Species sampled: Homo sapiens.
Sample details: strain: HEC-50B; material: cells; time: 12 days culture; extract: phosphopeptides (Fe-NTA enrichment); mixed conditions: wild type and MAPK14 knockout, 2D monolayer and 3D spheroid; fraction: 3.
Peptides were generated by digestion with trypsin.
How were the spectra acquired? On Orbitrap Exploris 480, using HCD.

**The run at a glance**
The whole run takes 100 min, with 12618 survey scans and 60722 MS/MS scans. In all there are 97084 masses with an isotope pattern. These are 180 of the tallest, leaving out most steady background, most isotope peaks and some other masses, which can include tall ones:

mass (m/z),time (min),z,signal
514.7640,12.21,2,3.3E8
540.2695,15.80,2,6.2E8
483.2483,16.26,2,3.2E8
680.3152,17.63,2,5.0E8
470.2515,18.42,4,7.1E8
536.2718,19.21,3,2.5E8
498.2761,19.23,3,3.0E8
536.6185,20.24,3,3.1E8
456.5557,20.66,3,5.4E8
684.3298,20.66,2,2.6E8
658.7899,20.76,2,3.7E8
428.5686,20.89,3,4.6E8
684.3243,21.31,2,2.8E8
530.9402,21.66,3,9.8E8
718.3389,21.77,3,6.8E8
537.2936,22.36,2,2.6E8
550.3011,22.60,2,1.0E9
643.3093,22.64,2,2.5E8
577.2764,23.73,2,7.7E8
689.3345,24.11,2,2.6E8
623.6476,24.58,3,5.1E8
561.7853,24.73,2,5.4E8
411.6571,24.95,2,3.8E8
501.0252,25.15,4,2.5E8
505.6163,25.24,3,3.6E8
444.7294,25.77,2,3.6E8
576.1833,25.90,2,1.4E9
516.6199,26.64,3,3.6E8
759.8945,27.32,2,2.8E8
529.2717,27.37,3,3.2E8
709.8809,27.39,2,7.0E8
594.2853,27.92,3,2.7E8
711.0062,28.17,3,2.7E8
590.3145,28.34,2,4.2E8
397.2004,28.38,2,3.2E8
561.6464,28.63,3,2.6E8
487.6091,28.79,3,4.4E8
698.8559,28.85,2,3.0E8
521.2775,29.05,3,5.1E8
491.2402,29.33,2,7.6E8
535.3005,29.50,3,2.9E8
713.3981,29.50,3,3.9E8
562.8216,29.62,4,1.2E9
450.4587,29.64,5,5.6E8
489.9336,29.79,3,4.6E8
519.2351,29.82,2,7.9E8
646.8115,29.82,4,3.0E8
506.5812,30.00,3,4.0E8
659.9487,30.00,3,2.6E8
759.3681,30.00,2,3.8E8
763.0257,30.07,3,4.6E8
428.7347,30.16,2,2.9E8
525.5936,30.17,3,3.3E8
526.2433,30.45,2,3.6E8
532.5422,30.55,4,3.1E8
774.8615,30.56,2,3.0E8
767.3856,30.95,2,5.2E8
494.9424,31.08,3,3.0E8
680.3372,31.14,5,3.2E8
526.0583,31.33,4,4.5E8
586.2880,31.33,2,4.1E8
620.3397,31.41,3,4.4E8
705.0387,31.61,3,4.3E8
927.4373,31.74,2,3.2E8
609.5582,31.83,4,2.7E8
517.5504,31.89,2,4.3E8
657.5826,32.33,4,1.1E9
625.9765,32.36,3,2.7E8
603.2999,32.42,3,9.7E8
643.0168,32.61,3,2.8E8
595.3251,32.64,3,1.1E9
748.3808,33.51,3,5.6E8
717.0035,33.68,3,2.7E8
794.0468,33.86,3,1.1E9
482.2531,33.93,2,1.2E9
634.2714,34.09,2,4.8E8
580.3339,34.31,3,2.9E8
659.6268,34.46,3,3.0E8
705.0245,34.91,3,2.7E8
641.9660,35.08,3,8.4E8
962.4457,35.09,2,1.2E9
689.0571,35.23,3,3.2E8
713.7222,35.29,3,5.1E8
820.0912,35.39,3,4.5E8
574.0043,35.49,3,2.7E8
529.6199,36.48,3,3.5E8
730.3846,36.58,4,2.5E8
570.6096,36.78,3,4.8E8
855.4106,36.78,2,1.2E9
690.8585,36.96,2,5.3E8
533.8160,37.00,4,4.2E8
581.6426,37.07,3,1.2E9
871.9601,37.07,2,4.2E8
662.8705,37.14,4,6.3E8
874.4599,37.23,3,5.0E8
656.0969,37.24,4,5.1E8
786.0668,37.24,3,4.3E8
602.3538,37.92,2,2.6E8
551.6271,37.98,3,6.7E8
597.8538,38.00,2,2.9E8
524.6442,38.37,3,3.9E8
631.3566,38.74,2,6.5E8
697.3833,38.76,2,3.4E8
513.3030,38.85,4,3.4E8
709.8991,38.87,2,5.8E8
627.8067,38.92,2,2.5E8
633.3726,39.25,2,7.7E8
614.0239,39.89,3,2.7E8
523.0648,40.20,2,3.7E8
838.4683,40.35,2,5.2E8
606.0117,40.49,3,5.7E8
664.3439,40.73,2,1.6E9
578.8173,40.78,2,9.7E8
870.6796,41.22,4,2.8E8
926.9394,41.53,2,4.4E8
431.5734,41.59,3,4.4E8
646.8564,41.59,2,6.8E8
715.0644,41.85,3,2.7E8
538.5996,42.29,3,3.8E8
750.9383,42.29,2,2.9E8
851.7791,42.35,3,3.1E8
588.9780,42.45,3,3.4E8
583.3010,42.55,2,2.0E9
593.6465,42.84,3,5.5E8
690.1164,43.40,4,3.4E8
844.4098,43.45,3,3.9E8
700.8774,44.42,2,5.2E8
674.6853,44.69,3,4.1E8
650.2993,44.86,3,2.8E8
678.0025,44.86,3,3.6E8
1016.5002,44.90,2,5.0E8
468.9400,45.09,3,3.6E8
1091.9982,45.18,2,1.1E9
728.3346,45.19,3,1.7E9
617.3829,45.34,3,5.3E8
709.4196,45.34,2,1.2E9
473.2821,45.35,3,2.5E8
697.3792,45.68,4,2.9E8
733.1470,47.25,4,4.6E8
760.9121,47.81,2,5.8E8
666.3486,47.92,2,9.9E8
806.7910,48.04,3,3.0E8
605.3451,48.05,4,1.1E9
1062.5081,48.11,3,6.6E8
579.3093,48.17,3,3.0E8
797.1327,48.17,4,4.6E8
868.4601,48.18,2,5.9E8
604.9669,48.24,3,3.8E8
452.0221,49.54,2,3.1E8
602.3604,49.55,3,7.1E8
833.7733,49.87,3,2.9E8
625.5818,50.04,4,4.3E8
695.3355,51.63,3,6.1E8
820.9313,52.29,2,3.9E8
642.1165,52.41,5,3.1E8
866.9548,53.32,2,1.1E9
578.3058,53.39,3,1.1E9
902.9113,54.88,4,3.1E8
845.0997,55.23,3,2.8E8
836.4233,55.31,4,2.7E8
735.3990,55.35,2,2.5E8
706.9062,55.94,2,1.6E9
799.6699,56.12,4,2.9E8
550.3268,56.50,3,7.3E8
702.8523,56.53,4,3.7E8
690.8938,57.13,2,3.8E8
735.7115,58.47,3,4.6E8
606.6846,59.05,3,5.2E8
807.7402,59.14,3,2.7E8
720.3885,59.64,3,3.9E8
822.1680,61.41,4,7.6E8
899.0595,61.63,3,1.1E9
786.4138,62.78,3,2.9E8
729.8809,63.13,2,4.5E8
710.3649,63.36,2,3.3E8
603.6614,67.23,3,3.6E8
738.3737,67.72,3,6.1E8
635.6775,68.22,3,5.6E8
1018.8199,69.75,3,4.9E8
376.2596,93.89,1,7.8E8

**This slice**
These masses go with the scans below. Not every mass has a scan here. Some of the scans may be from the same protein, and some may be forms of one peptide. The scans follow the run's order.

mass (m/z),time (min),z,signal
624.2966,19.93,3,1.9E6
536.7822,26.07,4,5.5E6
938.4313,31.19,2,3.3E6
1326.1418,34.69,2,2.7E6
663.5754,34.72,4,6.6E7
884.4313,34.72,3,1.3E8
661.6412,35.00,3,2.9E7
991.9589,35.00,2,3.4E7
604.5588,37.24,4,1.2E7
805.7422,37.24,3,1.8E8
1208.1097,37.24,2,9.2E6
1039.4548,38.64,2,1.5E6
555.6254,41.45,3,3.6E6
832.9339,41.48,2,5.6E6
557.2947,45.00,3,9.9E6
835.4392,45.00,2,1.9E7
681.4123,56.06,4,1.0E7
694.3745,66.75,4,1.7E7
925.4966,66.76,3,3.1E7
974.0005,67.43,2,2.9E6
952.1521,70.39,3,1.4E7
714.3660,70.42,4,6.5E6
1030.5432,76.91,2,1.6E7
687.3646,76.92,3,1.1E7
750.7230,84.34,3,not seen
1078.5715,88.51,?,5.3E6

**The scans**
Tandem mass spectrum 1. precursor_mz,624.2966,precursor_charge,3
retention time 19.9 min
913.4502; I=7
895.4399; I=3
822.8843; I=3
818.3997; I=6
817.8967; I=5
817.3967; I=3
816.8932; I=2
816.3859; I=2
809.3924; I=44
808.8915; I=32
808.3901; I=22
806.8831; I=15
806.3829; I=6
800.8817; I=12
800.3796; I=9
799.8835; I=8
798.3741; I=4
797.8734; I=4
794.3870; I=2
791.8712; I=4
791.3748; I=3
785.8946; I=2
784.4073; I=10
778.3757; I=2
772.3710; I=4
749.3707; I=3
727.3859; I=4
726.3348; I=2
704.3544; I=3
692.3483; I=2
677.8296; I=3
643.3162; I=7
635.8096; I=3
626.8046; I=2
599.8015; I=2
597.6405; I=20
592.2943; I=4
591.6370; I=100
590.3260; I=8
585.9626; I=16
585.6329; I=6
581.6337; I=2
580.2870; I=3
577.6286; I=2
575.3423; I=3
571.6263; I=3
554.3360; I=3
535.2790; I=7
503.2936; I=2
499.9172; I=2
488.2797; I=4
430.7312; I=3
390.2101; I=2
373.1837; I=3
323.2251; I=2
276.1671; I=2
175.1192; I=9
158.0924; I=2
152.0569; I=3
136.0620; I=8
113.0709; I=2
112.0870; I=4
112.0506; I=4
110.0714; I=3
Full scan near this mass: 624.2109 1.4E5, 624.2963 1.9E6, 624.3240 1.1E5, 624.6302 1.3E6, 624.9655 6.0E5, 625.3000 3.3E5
Peak annotations: imm(H) 110.0714 | imm(R-NH3) 112.0870 | y1-NH3 158.0924 | y1 175.1192 | y2 276.1671 | y3-NH3 373.1837 | y3 390.2101 | b5-H3PO4++ 430.7312 | b2-H3PO4 488.2797 | y4 503.2936 | y9++ 535.2790 | y5 590.3260 | parent-H3PO4+++ 591.6370 | b8-H3PO4++ 592.2943 | y10++ 599.8015 | b9-H3PO4++ 635.8096 | y11++ 643.3162 | y12-H3PO4++ 677.8296 | b10-H3PO4++ 692.3483 | b4-H3PO4 704.3544 | y6 727.3859 | b11-H3PO4++ 749.3707 | y7 784.4073 | y8-H2O 895.4399 | y8 913.4502
Sequence: (+304.21)-NS(+79.97)SEREGHSINTR (98%)
Source protein: Ataxin-2 (ATXN2, Q99700)

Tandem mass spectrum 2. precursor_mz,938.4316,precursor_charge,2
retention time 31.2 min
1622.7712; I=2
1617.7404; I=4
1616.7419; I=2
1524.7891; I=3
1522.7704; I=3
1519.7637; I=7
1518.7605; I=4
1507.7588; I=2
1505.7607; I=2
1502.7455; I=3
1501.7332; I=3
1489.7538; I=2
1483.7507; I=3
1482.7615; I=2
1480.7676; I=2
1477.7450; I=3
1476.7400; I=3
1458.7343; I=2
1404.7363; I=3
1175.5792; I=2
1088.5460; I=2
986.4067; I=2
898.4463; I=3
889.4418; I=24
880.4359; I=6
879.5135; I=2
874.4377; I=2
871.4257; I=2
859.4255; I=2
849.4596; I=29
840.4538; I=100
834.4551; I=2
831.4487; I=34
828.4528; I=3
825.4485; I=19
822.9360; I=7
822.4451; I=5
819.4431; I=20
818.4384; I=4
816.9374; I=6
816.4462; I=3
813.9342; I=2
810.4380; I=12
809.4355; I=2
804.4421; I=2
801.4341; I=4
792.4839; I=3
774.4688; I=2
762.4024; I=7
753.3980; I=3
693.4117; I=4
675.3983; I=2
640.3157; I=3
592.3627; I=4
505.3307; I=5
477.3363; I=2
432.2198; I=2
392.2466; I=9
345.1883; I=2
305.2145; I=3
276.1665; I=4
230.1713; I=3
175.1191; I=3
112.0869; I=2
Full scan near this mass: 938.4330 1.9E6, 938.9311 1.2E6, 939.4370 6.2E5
Peak annotations: imm(R-NH3) 112.0869 | y1 175.1191 | y2 276.1665 | tag ion 305.2145 | y3-H3PO4 345.1883 | b1 392.2466 | y4-H3PO4 432.2198 | a2 477.3363 | b2 505.3307 | b3 592.3627 | b4-H2O 675.3983 | b4 693.4117 | b5-H2O 774.4688 | b5 792.4839 | b6 879.5135 | parent-H3PO4++ 889.4418 | y9-H3PO4 986.4067
Sequence: (+304.21)-SISTVSS(+79.97)GSRSS(+79.97)TR (50%) or (+304.21)-SISTVSSGS(+79.97)RSS(+79.97)TR (25%) or (+304.21)-SISTVSS(+79.97)GSRS(+79.97)STR (10%) or (+304.21)-SISTVS(+79.97)SGSRSS(+79.97)TR (5%)
Source protein: Protein sprouty homolog 2 (SPRY2, O43597)

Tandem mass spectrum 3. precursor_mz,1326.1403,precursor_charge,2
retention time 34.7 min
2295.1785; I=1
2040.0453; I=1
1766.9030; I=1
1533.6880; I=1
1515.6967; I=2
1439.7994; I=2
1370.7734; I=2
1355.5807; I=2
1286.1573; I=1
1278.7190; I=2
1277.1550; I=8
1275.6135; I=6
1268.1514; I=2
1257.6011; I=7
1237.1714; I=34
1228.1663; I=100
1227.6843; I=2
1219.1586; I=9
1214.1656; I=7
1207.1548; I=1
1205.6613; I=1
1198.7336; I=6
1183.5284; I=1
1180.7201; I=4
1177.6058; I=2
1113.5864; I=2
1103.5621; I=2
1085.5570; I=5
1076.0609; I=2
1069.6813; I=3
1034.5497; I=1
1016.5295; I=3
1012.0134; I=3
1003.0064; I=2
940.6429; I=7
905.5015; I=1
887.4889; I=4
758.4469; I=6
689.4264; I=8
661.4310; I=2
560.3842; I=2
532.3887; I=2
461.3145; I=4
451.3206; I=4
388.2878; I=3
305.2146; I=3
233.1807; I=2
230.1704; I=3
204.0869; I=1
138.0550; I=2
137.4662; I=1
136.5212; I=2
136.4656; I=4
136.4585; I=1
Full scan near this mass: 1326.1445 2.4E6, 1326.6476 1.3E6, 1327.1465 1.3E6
Peak annotations: tag ion 305.2146 | y1 451.3206 | b1 461.3145 | a2 532.3887 | b2 560.3842 | a3 661.4310 | b3 689.4264 | b4-H3PO4 758.4469 | b5-H3PO4 887.4889 | y3 940.6429 | b6-H3PO4 1016.5295 | y4 1069.6813 | y5-H2O 1180.7201 | b7-H3PO4 1183.5284 | y5 1198.7336 | parent-H3PO4++ 1277.1550 | b9-H3PO4 1355.5807 | y7 1370.7734 | y8-H3PO4 1439.7994
Sequence: (+304.21)-RVES(+79.97)EES(+79.97)GDEEGK(+304.21)K(+304.21) (99%)
Source protein: Protein phosphatase 1 regulatory subunit 7 (PPP1R7, Q15435)

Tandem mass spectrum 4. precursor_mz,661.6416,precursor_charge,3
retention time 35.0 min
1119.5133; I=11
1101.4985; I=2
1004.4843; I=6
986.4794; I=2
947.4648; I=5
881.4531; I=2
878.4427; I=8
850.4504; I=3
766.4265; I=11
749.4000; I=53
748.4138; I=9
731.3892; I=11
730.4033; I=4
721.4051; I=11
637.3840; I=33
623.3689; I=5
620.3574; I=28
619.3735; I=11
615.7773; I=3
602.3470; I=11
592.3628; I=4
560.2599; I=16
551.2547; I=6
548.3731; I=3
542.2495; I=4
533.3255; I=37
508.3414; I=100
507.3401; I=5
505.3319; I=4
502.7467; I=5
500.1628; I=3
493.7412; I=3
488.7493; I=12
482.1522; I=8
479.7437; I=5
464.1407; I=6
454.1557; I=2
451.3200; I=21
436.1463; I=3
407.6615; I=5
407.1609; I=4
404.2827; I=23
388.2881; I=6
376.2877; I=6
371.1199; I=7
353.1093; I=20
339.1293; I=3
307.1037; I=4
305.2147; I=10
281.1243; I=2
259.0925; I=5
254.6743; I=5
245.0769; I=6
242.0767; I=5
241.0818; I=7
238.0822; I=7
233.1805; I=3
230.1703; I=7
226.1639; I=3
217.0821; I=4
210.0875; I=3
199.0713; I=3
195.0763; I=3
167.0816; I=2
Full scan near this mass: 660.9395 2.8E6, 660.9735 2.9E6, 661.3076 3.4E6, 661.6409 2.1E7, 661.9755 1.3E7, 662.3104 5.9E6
Peak annotations: int. ES-H2O 199.0713 | int. ES 217.0821 | y1++ 226.1639 | int. EE-H2O 241.0818 | int. DE 245.0769 | y2++ 254.6743 | int. EE 259.0925 | tag ion 305.2147 | a1 376.2877 | b1 404.2827 | y1 451.3200 | a2 505.3319 | y2 508.3414 | b2 533.3255 | a3 592.3628 | b3-H2O 602.3470 | y3-H2O 619.3735 | b3 620.3574 | y3 637.3840 | a4 721.4051 | b4-H2O 731.3892 | y4-H2O 748.4138 | b4 749.4000 | y4 766.4265 | a5 850.4504 | b5 878.4427 | y5 881.4531 | b6-H3PO4 947.4648 | b7-H3PO4 1004.4843 | b8-H3PO4 1119.5133
Sequence: (+304.21)-VESEES(+79.97)GDEEGK(+304.21) (99%)
Source protein: Protein phosphatase 1 regulatory subunit 7 (PPP1R7, Q15435)

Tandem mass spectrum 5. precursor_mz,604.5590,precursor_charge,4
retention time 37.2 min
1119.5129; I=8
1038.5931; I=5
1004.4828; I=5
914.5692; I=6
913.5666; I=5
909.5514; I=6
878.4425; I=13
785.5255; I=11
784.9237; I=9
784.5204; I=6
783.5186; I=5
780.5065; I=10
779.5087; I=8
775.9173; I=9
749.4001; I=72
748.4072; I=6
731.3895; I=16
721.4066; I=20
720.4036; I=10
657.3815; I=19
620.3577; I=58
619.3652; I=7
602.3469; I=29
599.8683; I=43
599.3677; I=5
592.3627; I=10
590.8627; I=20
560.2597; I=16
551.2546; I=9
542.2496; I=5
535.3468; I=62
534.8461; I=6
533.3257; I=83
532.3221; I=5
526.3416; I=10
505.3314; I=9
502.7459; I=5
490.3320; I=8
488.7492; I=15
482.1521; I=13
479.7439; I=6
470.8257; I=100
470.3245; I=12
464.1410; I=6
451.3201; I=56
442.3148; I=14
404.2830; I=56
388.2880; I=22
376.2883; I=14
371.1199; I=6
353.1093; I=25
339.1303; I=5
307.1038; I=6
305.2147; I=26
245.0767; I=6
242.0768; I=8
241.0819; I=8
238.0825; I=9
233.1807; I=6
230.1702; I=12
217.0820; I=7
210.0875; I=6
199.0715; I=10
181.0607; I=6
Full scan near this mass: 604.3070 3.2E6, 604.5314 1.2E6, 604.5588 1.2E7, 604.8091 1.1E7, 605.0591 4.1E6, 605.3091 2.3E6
Against scan 4, the neutral mass is about 432.30 Da heavier. Recurring here: scan 4's b1, b2, b3, b4, b5 and y1. Shifted by that mass, divided by the ion's charge: that scan's y1++ to 442.3148 (y2++ here), y2++ to 470.8257 (y3++ here).
Peak annotations: int. ES-H2O 199.0715 | int. ES 217.0820 | int. DE 245.0767 | tag ion 305.2147 | a1 376.2883 | b1 404.2830 | y2++ 442.3148 | y1 451.3201 | y3++ 470.8257 | int. GK(+304.21) 490.3320 | a2 505.3314 | y4-H2O++ 526.3416 | b2 533.3257 | y4++ 535.3468 | y5-H2O++ 590.8627 | a3 592.3627 | y5++ 599.8683 | b3-H2O 602.3469 | b3 620.3577 | y6++ 657.3815 | y8-H3PO4++ 720.4036 | a4 721.4066 | b4-H2O 731.3895 | b4 749.4001 | y9-H3PO4++ 784.9237 | b5 878.4425 | b7-H3PO4 1004.4828 | b8-H3PO4 1119.5129
Sequence: (+304.21)-VESEES(+79.97)GDEEGK(+304.21)K(+304.21) (99%)
Source protein: Protein phosphatase 1 regulatory subunit 7 (PPP1R7, Q15435)

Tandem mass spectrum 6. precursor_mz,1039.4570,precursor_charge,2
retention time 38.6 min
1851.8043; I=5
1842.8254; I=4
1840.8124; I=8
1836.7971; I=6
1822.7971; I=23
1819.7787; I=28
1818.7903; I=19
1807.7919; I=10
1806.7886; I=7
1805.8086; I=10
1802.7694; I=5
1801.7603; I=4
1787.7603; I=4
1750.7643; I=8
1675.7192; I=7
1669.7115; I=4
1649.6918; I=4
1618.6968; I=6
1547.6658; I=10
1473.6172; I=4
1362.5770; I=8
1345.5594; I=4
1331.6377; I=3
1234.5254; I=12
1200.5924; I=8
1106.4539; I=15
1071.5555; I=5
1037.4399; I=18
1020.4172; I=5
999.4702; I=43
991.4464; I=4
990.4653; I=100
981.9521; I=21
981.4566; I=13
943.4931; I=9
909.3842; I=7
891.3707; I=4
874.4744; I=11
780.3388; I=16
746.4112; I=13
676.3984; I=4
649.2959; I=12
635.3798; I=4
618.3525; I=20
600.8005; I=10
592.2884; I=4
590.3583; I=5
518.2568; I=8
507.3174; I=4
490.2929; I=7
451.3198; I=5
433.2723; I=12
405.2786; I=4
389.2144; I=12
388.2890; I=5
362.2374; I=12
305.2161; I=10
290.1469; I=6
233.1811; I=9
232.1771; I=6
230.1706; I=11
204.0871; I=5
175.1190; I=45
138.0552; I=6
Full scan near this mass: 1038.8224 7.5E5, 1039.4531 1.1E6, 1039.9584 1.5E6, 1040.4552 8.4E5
Peak annotations: y1 175.1190 | y2 290.1469 | tag ion 305.2161 | b1 362.2374 | y3 389.2144 | a2 405.2786 | b2 433.2723 | b3 490.2929 | y4 518.2568 | a4 590.3583 | b4 618.3525 | y5 649.2959 | b5 746.4112 | y6 780.3388 | b6 874.4744 | y7-H2O 891.3707 | y7 909.3842 | b7-H3PO4 943.4931 | parent-H3PO4++ 990.4653 | y8-NH3 1020.4172 | y8 1037.4399 | b8-H3PO4 1071.5555 | y9-H3PO4 1106.4539 | b9-H3PO4 1200.5924 | y10-H3PO4 1234.5254 | b10-H3PO4 1331.6377 | y11-H3PO4 1362.5770 | y13-H3PO4 1547.6658 | y14-H3PO4 1618.6968 | b14-H3PO4 1805.8086
Sequence: (+304.21)-GAGQQQS(+79.97)QEMMEVDR (99%)
Source protein: Protein phosphatase 1 regulatory subunit 7 (PPP1R7, Q15435)

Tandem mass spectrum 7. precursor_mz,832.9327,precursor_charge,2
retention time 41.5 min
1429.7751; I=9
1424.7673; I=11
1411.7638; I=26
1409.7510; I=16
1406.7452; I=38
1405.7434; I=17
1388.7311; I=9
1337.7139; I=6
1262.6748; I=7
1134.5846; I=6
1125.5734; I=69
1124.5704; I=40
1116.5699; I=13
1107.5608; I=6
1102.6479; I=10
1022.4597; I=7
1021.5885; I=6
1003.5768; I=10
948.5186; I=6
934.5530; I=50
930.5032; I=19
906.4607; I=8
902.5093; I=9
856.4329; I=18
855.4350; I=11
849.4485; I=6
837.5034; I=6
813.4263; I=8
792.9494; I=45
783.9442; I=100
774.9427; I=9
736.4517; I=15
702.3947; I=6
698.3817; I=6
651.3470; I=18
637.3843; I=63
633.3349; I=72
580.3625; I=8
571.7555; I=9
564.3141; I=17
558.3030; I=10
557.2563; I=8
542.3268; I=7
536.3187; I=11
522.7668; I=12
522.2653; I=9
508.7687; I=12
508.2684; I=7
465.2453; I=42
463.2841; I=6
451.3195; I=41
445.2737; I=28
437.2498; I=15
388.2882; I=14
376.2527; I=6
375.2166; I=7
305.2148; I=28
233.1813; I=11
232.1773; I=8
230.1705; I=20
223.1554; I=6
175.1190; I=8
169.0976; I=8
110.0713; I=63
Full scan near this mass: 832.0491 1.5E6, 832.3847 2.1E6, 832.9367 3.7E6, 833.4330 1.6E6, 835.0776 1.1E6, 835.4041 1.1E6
Peak annotations: tag ion 305.2148 | a1 437.2498 | y1 451.3195 | b1 465.2453 | a2 536.3187 | b2 564.3141 | y2 580.3625 | b3-H3PO4 633.3349 | y3 637.3843 | y4 736.4517 | parent-H3PO4++ 783.9442 | y5 837.5034 | b6-H3PO4 930.5032 | y6 934.5530 | y7-H3PO4 1003.5768 | y8-H3PO4 1102.6479 | b8-H3PO4 1116.5699
Sequence: (+304.21)-C(+57.02)VS(+79.97)PTVGEK(+304.21) (99%)
Source protein: Very large A-kinase anchor protein (CRYBG3, Q68DQ2)

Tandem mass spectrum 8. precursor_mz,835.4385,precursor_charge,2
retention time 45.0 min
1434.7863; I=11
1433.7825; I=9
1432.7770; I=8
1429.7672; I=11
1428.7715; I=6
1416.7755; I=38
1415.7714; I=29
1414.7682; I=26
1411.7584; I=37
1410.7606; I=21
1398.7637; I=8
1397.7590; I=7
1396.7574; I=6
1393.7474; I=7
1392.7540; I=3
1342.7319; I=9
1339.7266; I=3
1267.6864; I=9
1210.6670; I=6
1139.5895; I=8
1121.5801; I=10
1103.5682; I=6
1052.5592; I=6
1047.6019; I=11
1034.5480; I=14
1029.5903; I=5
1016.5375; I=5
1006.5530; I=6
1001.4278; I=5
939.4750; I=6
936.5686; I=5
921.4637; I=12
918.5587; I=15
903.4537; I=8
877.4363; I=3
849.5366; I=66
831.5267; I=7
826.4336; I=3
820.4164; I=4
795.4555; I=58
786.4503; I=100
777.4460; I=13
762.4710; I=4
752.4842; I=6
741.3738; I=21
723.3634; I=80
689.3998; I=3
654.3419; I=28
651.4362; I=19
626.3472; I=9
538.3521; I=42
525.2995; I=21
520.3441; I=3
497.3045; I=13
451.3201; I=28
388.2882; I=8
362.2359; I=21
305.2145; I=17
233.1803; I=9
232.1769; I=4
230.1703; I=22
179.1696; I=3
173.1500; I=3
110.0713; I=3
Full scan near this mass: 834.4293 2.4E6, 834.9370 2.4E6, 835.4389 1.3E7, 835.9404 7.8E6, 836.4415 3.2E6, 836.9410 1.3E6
Peak annotations: tag ion 305.2145 | b1 362.2359 | y1 451.3201 | a2 497.3045 | y2-H2O 520.3441 | b2 525.2995 | y2 538.3521 | a3 626.3472 | y3 651.4362 | b3 654.3419 | b4-H3PO4 723.3634 | y4 752.4842 | parent-H3PO4++ 786.4503 | b5-H3PO4 820.4164 | parent-H2O++ 826.4336 | y5-H2O 831.5267 | y5 849.5366 | y6-H3PO4 918.5587 | b6-H3PO4 921.4637 | b6-H2O 1001.4278 | y6 1016.5375 | b7-H3PO4 1034.5480 | y7-H3PO4 1047.6019 | b8-H3PO4 1121.5801 | y8-H3PO4 1210.6670
Sequence: (+304.21)-GYES(+79.97)PTLSK(+304.21) (99%)
Source protein: Very large A-kinase anchor protein (CRYBG3, Q68DQ2)

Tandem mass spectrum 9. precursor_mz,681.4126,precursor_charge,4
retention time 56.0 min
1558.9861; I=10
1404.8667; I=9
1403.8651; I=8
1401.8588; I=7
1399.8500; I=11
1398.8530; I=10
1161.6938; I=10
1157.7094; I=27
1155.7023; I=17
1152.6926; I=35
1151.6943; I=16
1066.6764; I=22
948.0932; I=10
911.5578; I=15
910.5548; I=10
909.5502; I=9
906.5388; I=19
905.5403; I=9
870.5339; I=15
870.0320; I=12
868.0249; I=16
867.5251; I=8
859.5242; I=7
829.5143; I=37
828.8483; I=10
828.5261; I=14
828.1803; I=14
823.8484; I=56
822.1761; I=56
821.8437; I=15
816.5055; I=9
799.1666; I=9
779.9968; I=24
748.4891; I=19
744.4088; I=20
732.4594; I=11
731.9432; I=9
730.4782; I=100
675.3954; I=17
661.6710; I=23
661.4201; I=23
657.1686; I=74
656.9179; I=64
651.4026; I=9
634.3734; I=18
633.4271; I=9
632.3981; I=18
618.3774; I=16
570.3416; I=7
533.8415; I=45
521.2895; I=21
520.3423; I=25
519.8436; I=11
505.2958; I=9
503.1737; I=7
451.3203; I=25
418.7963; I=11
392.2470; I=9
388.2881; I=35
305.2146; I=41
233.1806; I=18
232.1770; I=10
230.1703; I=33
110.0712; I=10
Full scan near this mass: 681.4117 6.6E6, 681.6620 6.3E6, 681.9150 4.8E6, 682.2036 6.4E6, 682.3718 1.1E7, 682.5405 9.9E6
Peak annotations: tag ion 305.2146 | b1 392.2470 | y1 451.3203 | y2-H3PO4 520.3423 | b2 521.2895 | b4++ 533.8415 | b9+++ 632.3981 | y3-H3PO4 633.4271 | b3 634.3734 | parent-H3PO4++++ 656.9179 | parent-H3PO4++++ isotope 657.1686 | b7++ 675.3954 | y4-H3PO4 730.4782 | b8++ 731.9432 | int. GELK(+304.21) 732.4594 | y9-H3PO4++ 779.9968 | int. PGELK(+304.21) 829.5143 | b9++ 948.0932 | b4 1066.6764 | y9-H3PO4 1558.9861
Sequence: (+304.21)-SELK(+304.21)PGELK(+304.21)PLS(+79.97)K(+304.21) (99%)
Source protein: Protein sprouty homolog 2 (SPRY2, O43597)

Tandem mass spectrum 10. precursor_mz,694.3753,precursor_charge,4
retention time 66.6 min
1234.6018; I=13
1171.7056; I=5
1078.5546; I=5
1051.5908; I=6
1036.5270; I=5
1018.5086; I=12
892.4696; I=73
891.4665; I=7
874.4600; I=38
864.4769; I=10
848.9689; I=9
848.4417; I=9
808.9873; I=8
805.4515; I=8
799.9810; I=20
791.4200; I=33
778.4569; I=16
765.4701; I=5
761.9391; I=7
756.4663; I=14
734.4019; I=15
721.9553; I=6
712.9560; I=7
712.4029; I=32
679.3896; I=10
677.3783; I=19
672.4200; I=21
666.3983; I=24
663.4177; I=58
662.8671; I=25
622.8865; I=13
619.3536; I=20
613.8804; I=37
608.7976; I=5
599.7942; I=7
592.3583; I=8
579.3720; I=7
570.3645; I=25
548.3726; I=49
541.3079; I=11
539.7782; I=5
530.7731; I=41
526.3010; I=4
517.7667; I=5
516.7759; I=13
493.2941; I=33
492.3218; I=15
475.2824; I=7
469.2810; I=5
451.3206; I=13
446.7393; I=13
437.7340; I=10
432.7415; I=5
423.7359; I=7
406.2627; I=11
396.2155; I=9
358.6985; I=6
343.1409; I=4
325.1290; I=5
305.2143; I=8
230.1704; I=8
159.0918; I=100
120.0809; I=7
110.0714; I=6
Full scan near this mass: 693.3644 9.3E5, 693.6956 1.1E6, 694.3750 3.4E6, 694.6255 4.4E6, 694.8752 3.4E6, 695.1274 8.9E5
Peak annotations: imm(W) 159.0918 | tag ion 305.2143 | b1 406.2627 | y1 451.3206 | b2-H2O 475.2824 | y6-H3PO4++ 492.3218 | b2 493.2941 | y6++ 541.3079 | y2 548.3726 | y8-H3PO4++ 570.3645 | y9-H3PO4++ 613.8804 | y8++ 619.3536 | y9++ 662.8671 | y10-H3PO4++ 663.4177 | b4 677.3783 | y10++ 712.4029 | y11-H3PO4++ 712.9560 | b5 734.4019 | y12-H3PO4++ 756.4663 | y11++ 761.9391 | b6 791.4200 | y13-H3PO4++ 799.9810 | y12++ 805.4515 | y13++ 848.9689 | a7 864.4769 | b7-H2O 874.4600 | b7 892.4696 | b8 1078.5546 | b10-H2O 1234.6018
Sequence: (+304.21)-TSPSGGTWSSVVSGVPRLS(+79.97)PK(+304.21) (99%)
Source protein: Ataxin-2 (ATXN2, Q99700)

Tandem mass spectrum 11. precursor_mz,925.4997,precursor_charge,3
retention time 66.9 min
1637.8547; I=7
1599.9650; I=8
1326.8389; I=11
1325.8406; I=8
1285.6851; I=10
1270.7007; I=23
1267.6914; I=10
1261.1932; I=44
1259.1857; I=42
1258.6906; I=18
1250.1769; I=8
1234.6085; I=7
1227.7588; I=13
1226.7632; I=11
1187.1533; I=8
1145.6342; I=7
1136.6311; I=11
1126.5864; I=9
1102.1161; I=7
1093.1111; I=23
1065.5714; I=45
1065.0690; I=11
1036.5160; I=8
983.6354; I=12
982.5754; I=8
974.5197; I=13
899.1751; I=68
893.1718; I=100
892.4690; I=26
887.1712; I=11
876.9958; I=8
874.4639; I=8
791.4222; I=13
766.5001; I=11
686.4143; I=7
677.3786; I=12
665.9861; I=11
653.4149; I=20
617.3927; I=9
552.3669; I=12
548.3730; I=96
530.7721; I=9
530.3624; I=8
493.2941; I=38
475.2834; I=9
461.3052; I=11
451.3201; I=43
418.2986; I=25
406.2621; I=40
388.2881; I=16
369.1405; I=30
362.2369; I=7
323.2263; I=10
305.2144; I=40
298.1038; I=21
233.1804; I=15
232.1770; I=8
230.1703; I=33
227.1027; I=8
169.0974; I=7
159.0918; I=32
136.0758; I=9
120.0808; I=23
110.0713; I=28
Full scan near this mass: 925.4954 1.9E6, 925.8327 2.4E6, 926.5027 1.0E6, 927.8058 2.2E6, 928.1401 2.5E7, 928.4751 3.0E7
The same neutral mass as scan 10, in a different charge state and at about the same time. Recurring here: scan 10's b1, b2, b4, b6, b7, y1 and y2.
Peak annotations: imm(W) 159.0918 | tag ion 305.2144 | b1 406.2621 | y1 451.3201 | b2-H2O 475.2834 | b2 493.2941 | y2-H2O 530.3624 | y2 548.3730 | y3-H3PO4 617.3927 | b4 677.3786 | b6 791.4222 | b7-H2O 874.4639 | b7 892.4690 | y6-H3PO4 983.6354 | b19-H3PO4++ 1065.0690 | y9-H3PO4 1226.7632 | y9-H3PO4 isotope 1227.7588 | b10-H2O 1234.6085
Sequence: (+304.21)-TSPSGGTWSSVVSGVPRLS(+79.97)PK(+304.21) (99%)
Source protein: Ataxin-2 (ATXN2, Q99700)

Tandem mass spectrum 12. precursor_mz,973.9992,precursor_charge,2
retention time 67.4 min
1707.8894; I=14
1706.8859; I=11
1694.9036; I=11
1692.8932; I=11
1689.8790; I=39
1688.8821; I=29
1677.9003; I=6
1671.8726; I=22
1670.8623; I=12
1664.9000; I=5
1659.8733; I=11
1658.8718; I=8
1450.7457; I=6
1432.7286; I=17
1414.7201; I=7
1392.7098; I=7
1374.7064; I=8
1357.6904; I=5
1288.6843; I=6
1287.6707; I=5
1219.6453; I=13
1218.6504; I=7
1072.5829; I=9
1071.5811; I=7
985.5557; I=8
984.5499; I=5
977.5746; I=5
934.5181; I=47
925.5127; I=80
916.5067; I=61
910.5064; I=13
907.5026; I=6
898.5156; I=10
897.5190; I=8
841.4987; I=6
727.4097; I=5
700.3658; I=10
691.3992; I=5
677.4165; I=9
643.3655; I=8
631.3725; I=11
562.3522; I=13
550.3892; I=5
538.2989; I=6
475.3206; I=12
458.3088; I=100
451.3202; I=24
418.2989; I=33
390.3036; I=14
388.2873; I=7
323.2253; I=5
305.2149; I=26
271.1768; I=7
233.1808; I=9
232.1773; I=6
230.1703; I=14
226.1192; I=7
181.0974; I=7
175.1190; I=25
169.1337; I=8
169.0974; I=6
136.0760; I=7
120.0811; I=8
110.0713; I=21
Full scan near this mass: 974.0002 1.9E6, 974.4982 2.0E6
Peak annotations: imm(F) 120.0811 | y1 175.1190 | y2-NH3 271.1768 | tag ion 305.2149 | a1 390.3036 | b1 418.2989 | y4 458.3088 | b2 475.3206 | b3 562.3522 | b4-H3PO4 631.3725 | y9 897.5190 | y10 984.5499 | y11 1071.5811 | y11 isotope 1072.5829 | y12 1218.6504 | y13-H3PO4 1287.6707 | y13-H3PO4 isotope 1288.6843 | y14-H3PO4 1374.7064
Sequence: (+304.21)-LGSS(+79.97)FSSGPVADGIIR (98%)
Source protein: Protein sprouty homolog 2 (SPRY2, O43597)

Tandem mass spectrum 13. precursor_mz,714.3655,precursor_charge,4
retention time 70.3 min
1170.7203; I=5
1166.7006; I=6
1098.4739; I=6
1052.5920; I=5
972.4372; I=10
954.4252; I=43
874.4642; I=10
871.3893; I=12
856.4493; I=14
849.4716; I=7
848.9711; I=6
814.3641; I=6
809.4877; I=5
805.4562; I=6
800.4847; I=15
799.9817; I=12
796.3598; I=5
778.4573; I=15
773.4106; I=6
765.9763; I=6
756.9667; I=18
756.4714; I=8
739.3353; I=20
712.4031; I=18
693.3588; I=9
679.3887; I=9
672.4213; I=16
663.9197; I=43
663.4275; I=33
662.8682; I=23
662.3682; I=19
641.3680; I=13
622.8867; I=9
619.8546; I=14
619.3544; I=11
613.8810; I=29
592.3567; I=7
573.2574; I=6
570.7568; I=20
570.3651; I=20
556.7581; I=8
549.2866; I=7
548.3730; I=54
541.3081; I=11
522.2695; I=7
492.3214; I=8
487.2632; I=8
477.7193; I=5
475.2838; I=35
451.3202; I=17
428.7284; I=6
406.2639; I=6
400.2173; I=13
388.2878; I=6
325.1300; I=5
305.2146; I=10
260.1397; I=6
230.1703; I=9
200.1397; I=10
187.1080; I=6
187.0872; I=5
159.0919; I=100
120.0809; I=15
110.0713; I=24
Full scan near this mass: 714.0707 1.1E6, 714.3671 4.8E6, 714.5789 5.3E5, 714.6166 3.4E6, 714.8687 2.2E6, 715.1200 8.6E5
Relative to scan 11, the neutral mass is about 79.96 Da heavier. The peaks in common include scan 11's b1, y1 and y2. Moved by the same mass: scan 11's b2 to 573.2574, b6 to 871.3893, b7 to 972.4372.
Peak annotations: imm(W) 159.0919 | int. SV 187.1080 | tag ion 305.2146 | b1 406.2639 | y1 451.3202 | b2-H3PO4 475.2838 | y6-H3PO4++ 492.3214 | y6++ 541.3081 | y2 548.3730 | y8-H3PO4++ 570.3651 | b2 573.2574 | y9-H3PO4++ 613.8810 | y8++ 619.3544 | y8++ isotope 619.8546 | y9++ 662.8682 | y10++ 712.4031 | b4-H2O 739.3353 | y12-H3PO4++ 756.4714 | b6-H3PO4 773.4106 | b5-H2O 796.3598 | y13-H3PO4++ 799.9817 | y13-H3PO4++ isotope 800.4847 | y12++ 805.4562 | b5 814.3641 | y13++ 848.9711 | y13++ isotope 849.4716 | b6 871.3893 | b7-H3PO4 874.4642 | b7-H2O 954.4252 | b7 972.4372
Sequence: (+304.21)-TS(+79.97)PSGGTWSSVVSGVPRLS(+79.97)PK(+304.21) (98%)
Source protein: Ataxin-2 (ATXN2, Q99700)

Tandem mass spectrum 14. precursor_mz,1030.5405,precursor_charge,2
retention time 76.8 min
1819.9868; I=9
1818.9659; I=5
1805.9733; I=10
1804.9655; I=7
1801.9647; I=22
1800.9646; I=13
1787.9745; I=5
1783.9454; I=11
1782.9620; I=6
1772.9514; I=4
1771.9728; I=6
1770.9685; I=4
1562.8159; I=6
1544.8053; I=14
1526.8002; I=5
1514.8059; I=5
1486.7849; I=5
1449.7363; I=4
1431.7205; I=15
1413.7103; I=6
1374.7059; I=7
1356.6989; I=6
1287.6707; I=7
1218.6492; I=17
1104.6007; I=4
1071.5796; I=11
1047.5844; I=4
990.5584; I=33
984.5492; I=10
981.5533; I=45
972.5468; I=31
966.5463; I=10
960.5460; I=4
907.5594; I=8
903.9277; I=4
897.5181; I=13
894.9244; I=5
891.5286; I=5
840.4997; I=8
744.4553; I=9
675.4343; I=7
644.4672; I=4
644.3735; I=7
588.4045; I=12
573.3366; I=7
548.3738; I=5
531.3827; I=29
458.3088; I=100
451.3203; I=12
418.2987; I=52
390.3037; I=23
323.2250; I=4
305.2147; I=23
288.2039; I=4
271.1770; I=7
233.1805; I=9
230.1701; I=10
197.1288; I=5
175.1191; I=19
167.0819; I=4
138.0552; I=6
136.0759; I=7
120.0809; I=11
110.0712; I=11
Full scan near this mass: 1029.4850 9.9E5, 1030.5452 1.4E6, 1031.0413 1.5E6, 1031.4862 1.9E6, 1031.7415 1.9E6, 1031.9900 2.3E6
Against scan 12, this peptide measures about 113.08 Da heavier. Recurring here: that scan's b1, y1, y4, y9, y10, y11 and y12. Shifted by that mass: that scan's b2 to 588.4045 (b3 here), b3 to 675.4343 (b4 here).
Peak annotations: imm(F) 120.0809 | y1 175.1191 | int. PV 197.1288 | y2-NH3 271.1770 | y2 288.2039 | tag ion 305.2147 | a1 390.3037 | b1 418.2987 | y4 458.3088 | b2 531.3827 | y5 573.3366 | b3 588.4045 | y6 644.3735 | b4 675.4343 | b5-H3PO4 744.4553 | y8 840.4997 | b6-H3PO4 891.5286 | y9 897.5181 | y10-H2O 966.5463 | parent-H3PO4++ 981.5533 | y10 984.5492 | y11 1071.5796 | y12 1218.6492 | y13-H3PO4 1287.6707 | y14-H3PO4 1374.7059 | y15-H3PO4 1431.7205 | y16-H3PO4 1544.8053 | b16-H3PO4 1787.9745
Sequence: (+304.21)-LLGSS(+79.97)FSSGPVADGIIR (98%)
Source protein: Protein sprouty homolog 2 (SPRY2, O43597)

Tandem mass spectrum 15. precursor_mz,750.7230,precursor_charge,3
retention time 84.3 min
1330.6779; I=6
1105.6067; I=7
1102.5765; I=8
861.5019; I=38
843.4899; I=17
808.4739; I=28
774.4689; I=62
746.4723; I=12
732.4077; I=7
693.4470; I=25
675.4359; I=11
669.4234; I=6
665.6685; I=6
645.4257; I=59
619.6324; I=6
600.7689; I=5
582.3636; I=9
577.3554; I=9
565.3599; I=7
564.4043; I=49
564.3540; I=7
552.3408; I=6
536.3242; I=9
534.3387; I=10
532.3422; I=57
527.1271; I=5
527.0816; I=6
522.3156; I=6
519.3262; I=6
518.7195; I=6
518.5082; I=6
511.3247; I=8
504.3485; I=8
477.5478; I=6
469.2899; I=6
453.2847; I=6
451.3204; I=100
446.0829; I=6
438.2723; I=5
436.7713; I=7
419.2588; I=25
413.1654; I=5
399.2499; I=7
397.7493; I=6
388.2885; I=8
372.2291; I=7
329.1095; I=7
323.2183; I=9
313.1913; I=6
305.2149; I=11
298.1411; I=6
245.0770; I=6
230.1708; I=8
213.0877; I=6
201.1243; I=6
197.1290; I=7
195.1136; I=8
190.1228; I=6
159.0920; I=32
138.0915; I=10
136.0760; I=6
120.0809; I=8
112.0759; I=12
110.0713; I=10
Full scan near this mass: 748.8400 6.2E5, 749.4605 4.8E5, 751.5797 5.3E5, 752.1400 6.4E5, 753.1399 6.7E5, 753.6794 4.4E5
Peak annotations: imm(W) 159.0920 | int. DE 245.0770 | tag ion 305.2149 | b1 419.2588 | y1 451.3204 | a2 504.3485 | b2 532.3422 | y2 564.4043 | b3 645.4257 | y3-H2O 675.4359 | y3 693.4470 | a4 746.4723 | b4 774.4689 | y4 808.4739 | b5-H2O 843.4899 | b5 861.5019 | y7-H3PO4 1105.6067
Sequence: (+304.21)-NLLESWS(+79.97)DLDELK(+304.21) (98%)
Source protein: Protein phosphatase 1 regulatory subunit 7 (PPP1R7, Q15435)

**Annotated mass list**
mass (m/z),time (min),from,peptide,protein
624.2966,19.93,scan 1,(+304.21)-NS(+79.97)SEREGHSINTR,ATXN2
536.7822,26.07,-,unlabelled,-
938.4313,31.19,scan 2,(+304.21)-SISTVSS(+79.97)GSRSS(+79.97)TR (site uncertain),SPRY2
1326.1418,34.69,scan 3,(+304.21)-RVES(+79.97)EES(+79.97)GDEEGK(+304.21)K(+304.21),PPP1R7
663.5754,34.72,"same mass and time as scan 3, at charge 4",(+304.21)-RVES(+79.97)EES(+79.97)GDEEGK(+304.21)K(+304.21),PPP1R7
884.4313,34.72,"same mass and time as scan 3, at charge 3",(+304.21)-RVES(+79.97)EES(+79.97)GDEEGK(+304.21)K(+304.21),PPP1R7
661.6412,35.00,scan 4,(+304.21)-VESEES(+79.97)GDEEGK(+304.21),PPP1R7
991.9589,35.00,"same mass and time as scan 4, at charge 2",(+304.21)-VESEES(+79.97)GDEEGK(+304.21),PPP1R7
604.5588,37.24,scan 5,(+304.21)-VESEES(+79.97)GDEEGK(+304.21)K(+304.21),PPP1R7
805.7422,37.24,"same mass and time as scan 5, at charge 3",(+304.21)-VESEES(+79.97)GDEEGK(+304.21)K(+304.21),PPP1R7
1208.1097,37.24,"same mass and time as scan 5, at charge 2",(+304.21)-VESEES(+79.97)GDEEGK(+304.21)K(+304.21),PPP1R7
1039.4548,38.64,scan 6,(+304.21)-GAGQQQS(+79.97)QEMMEVDR,PPP1R7
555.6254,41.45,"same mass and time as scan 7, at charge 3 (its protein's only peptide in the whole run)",(+304.21)-C(+57.02)VS(+79.97)PTVGEK(+304.21),CRYBG3 (rests on one peptide)
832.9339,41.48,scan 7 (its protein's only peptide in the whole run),(+304.21)-C(+57.02)VS(+79.97)PTVGEK(+304.21),CRYBG3 (rests on one peptide)
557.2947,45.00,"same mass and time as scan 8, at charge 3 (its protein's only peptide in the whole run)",(+304.21)-GYES(+79.97)PTLSK(+304.21),CRYBG3 (rests on one peptide)
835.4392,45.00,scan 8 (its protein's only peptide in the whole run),(+304.21)-GYES(+79.97)PTLSK(+304.21),CRYBG3 (rests on one peptide)
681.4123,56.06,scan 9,(+304.21)-SELK(+304.21)PGELK(+304.21)PLS(+79.97)K(+304.21),SPRY2
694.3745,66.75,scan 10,(+304.21)-TSPSGGTWSSVVSGVPRLS(+79.97)PK(+304.21),ATXN2
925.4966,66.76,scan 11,(+304.21)-TSPSGGTWSSVVSGVPRLS(+79.97)PK(+304.21),ATXN2
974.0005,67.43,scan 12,(+304.21)-LGSS(+79.97)FSSGPVADGIIR,SPRY2
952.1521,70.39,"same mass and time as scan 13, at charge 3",(+304.21)-TS(+79.97)PSGGTWSSVVSGVPRLS(+79.97)PK(+304.21),ATXN2
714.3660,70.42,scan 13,(+304.21)-TS(+79.97)PSGGTWSSVVSGVPRLS(+79.97)PK(+304.21),ATXN2
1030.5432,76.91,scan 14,(+304.21)-LLGSS(+79.97)FSSGPVADGIIR,SPRY2
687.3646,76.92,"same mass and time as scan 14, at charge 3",(+304.21)-LLGSS(+79.97)FSSGPVADGIIR,SPRY2
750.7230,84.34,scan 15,(+304.21)-NLLESWS(+79.97)DLDELK(+304.21),PPP1R7
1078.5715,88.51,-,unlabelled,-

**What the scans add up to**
- Scans 1, 10, 11 and 13: 2 peptides of Ataxin-2 (ATXN2, Q99700). These scans cover residues 477-489 and 666-686 of its 1313 residues.
- Scans 2, 9, 12 and 14: 4 peptides of Protein sprouty homolog 2 (SPRY2, O43597). These scans cover residues 110-123, 135-151 and 156-168 of its 315 residues.
- Scans 3, 4, 5, 6 and 15: 5 peptides of Protein phosphatase 1 regulatory subunit 7 (PPP1R7, Q15435). These scans cover residues 6-34 and 306-318 of its 360 residues.
- Scans 7 and 8: 2 peptides of Very large A-kinase anchor protein (CRYBG3, Q68DQ2). These scans cover residues 1278-1286 and 1931-1939 of its 2970 residues.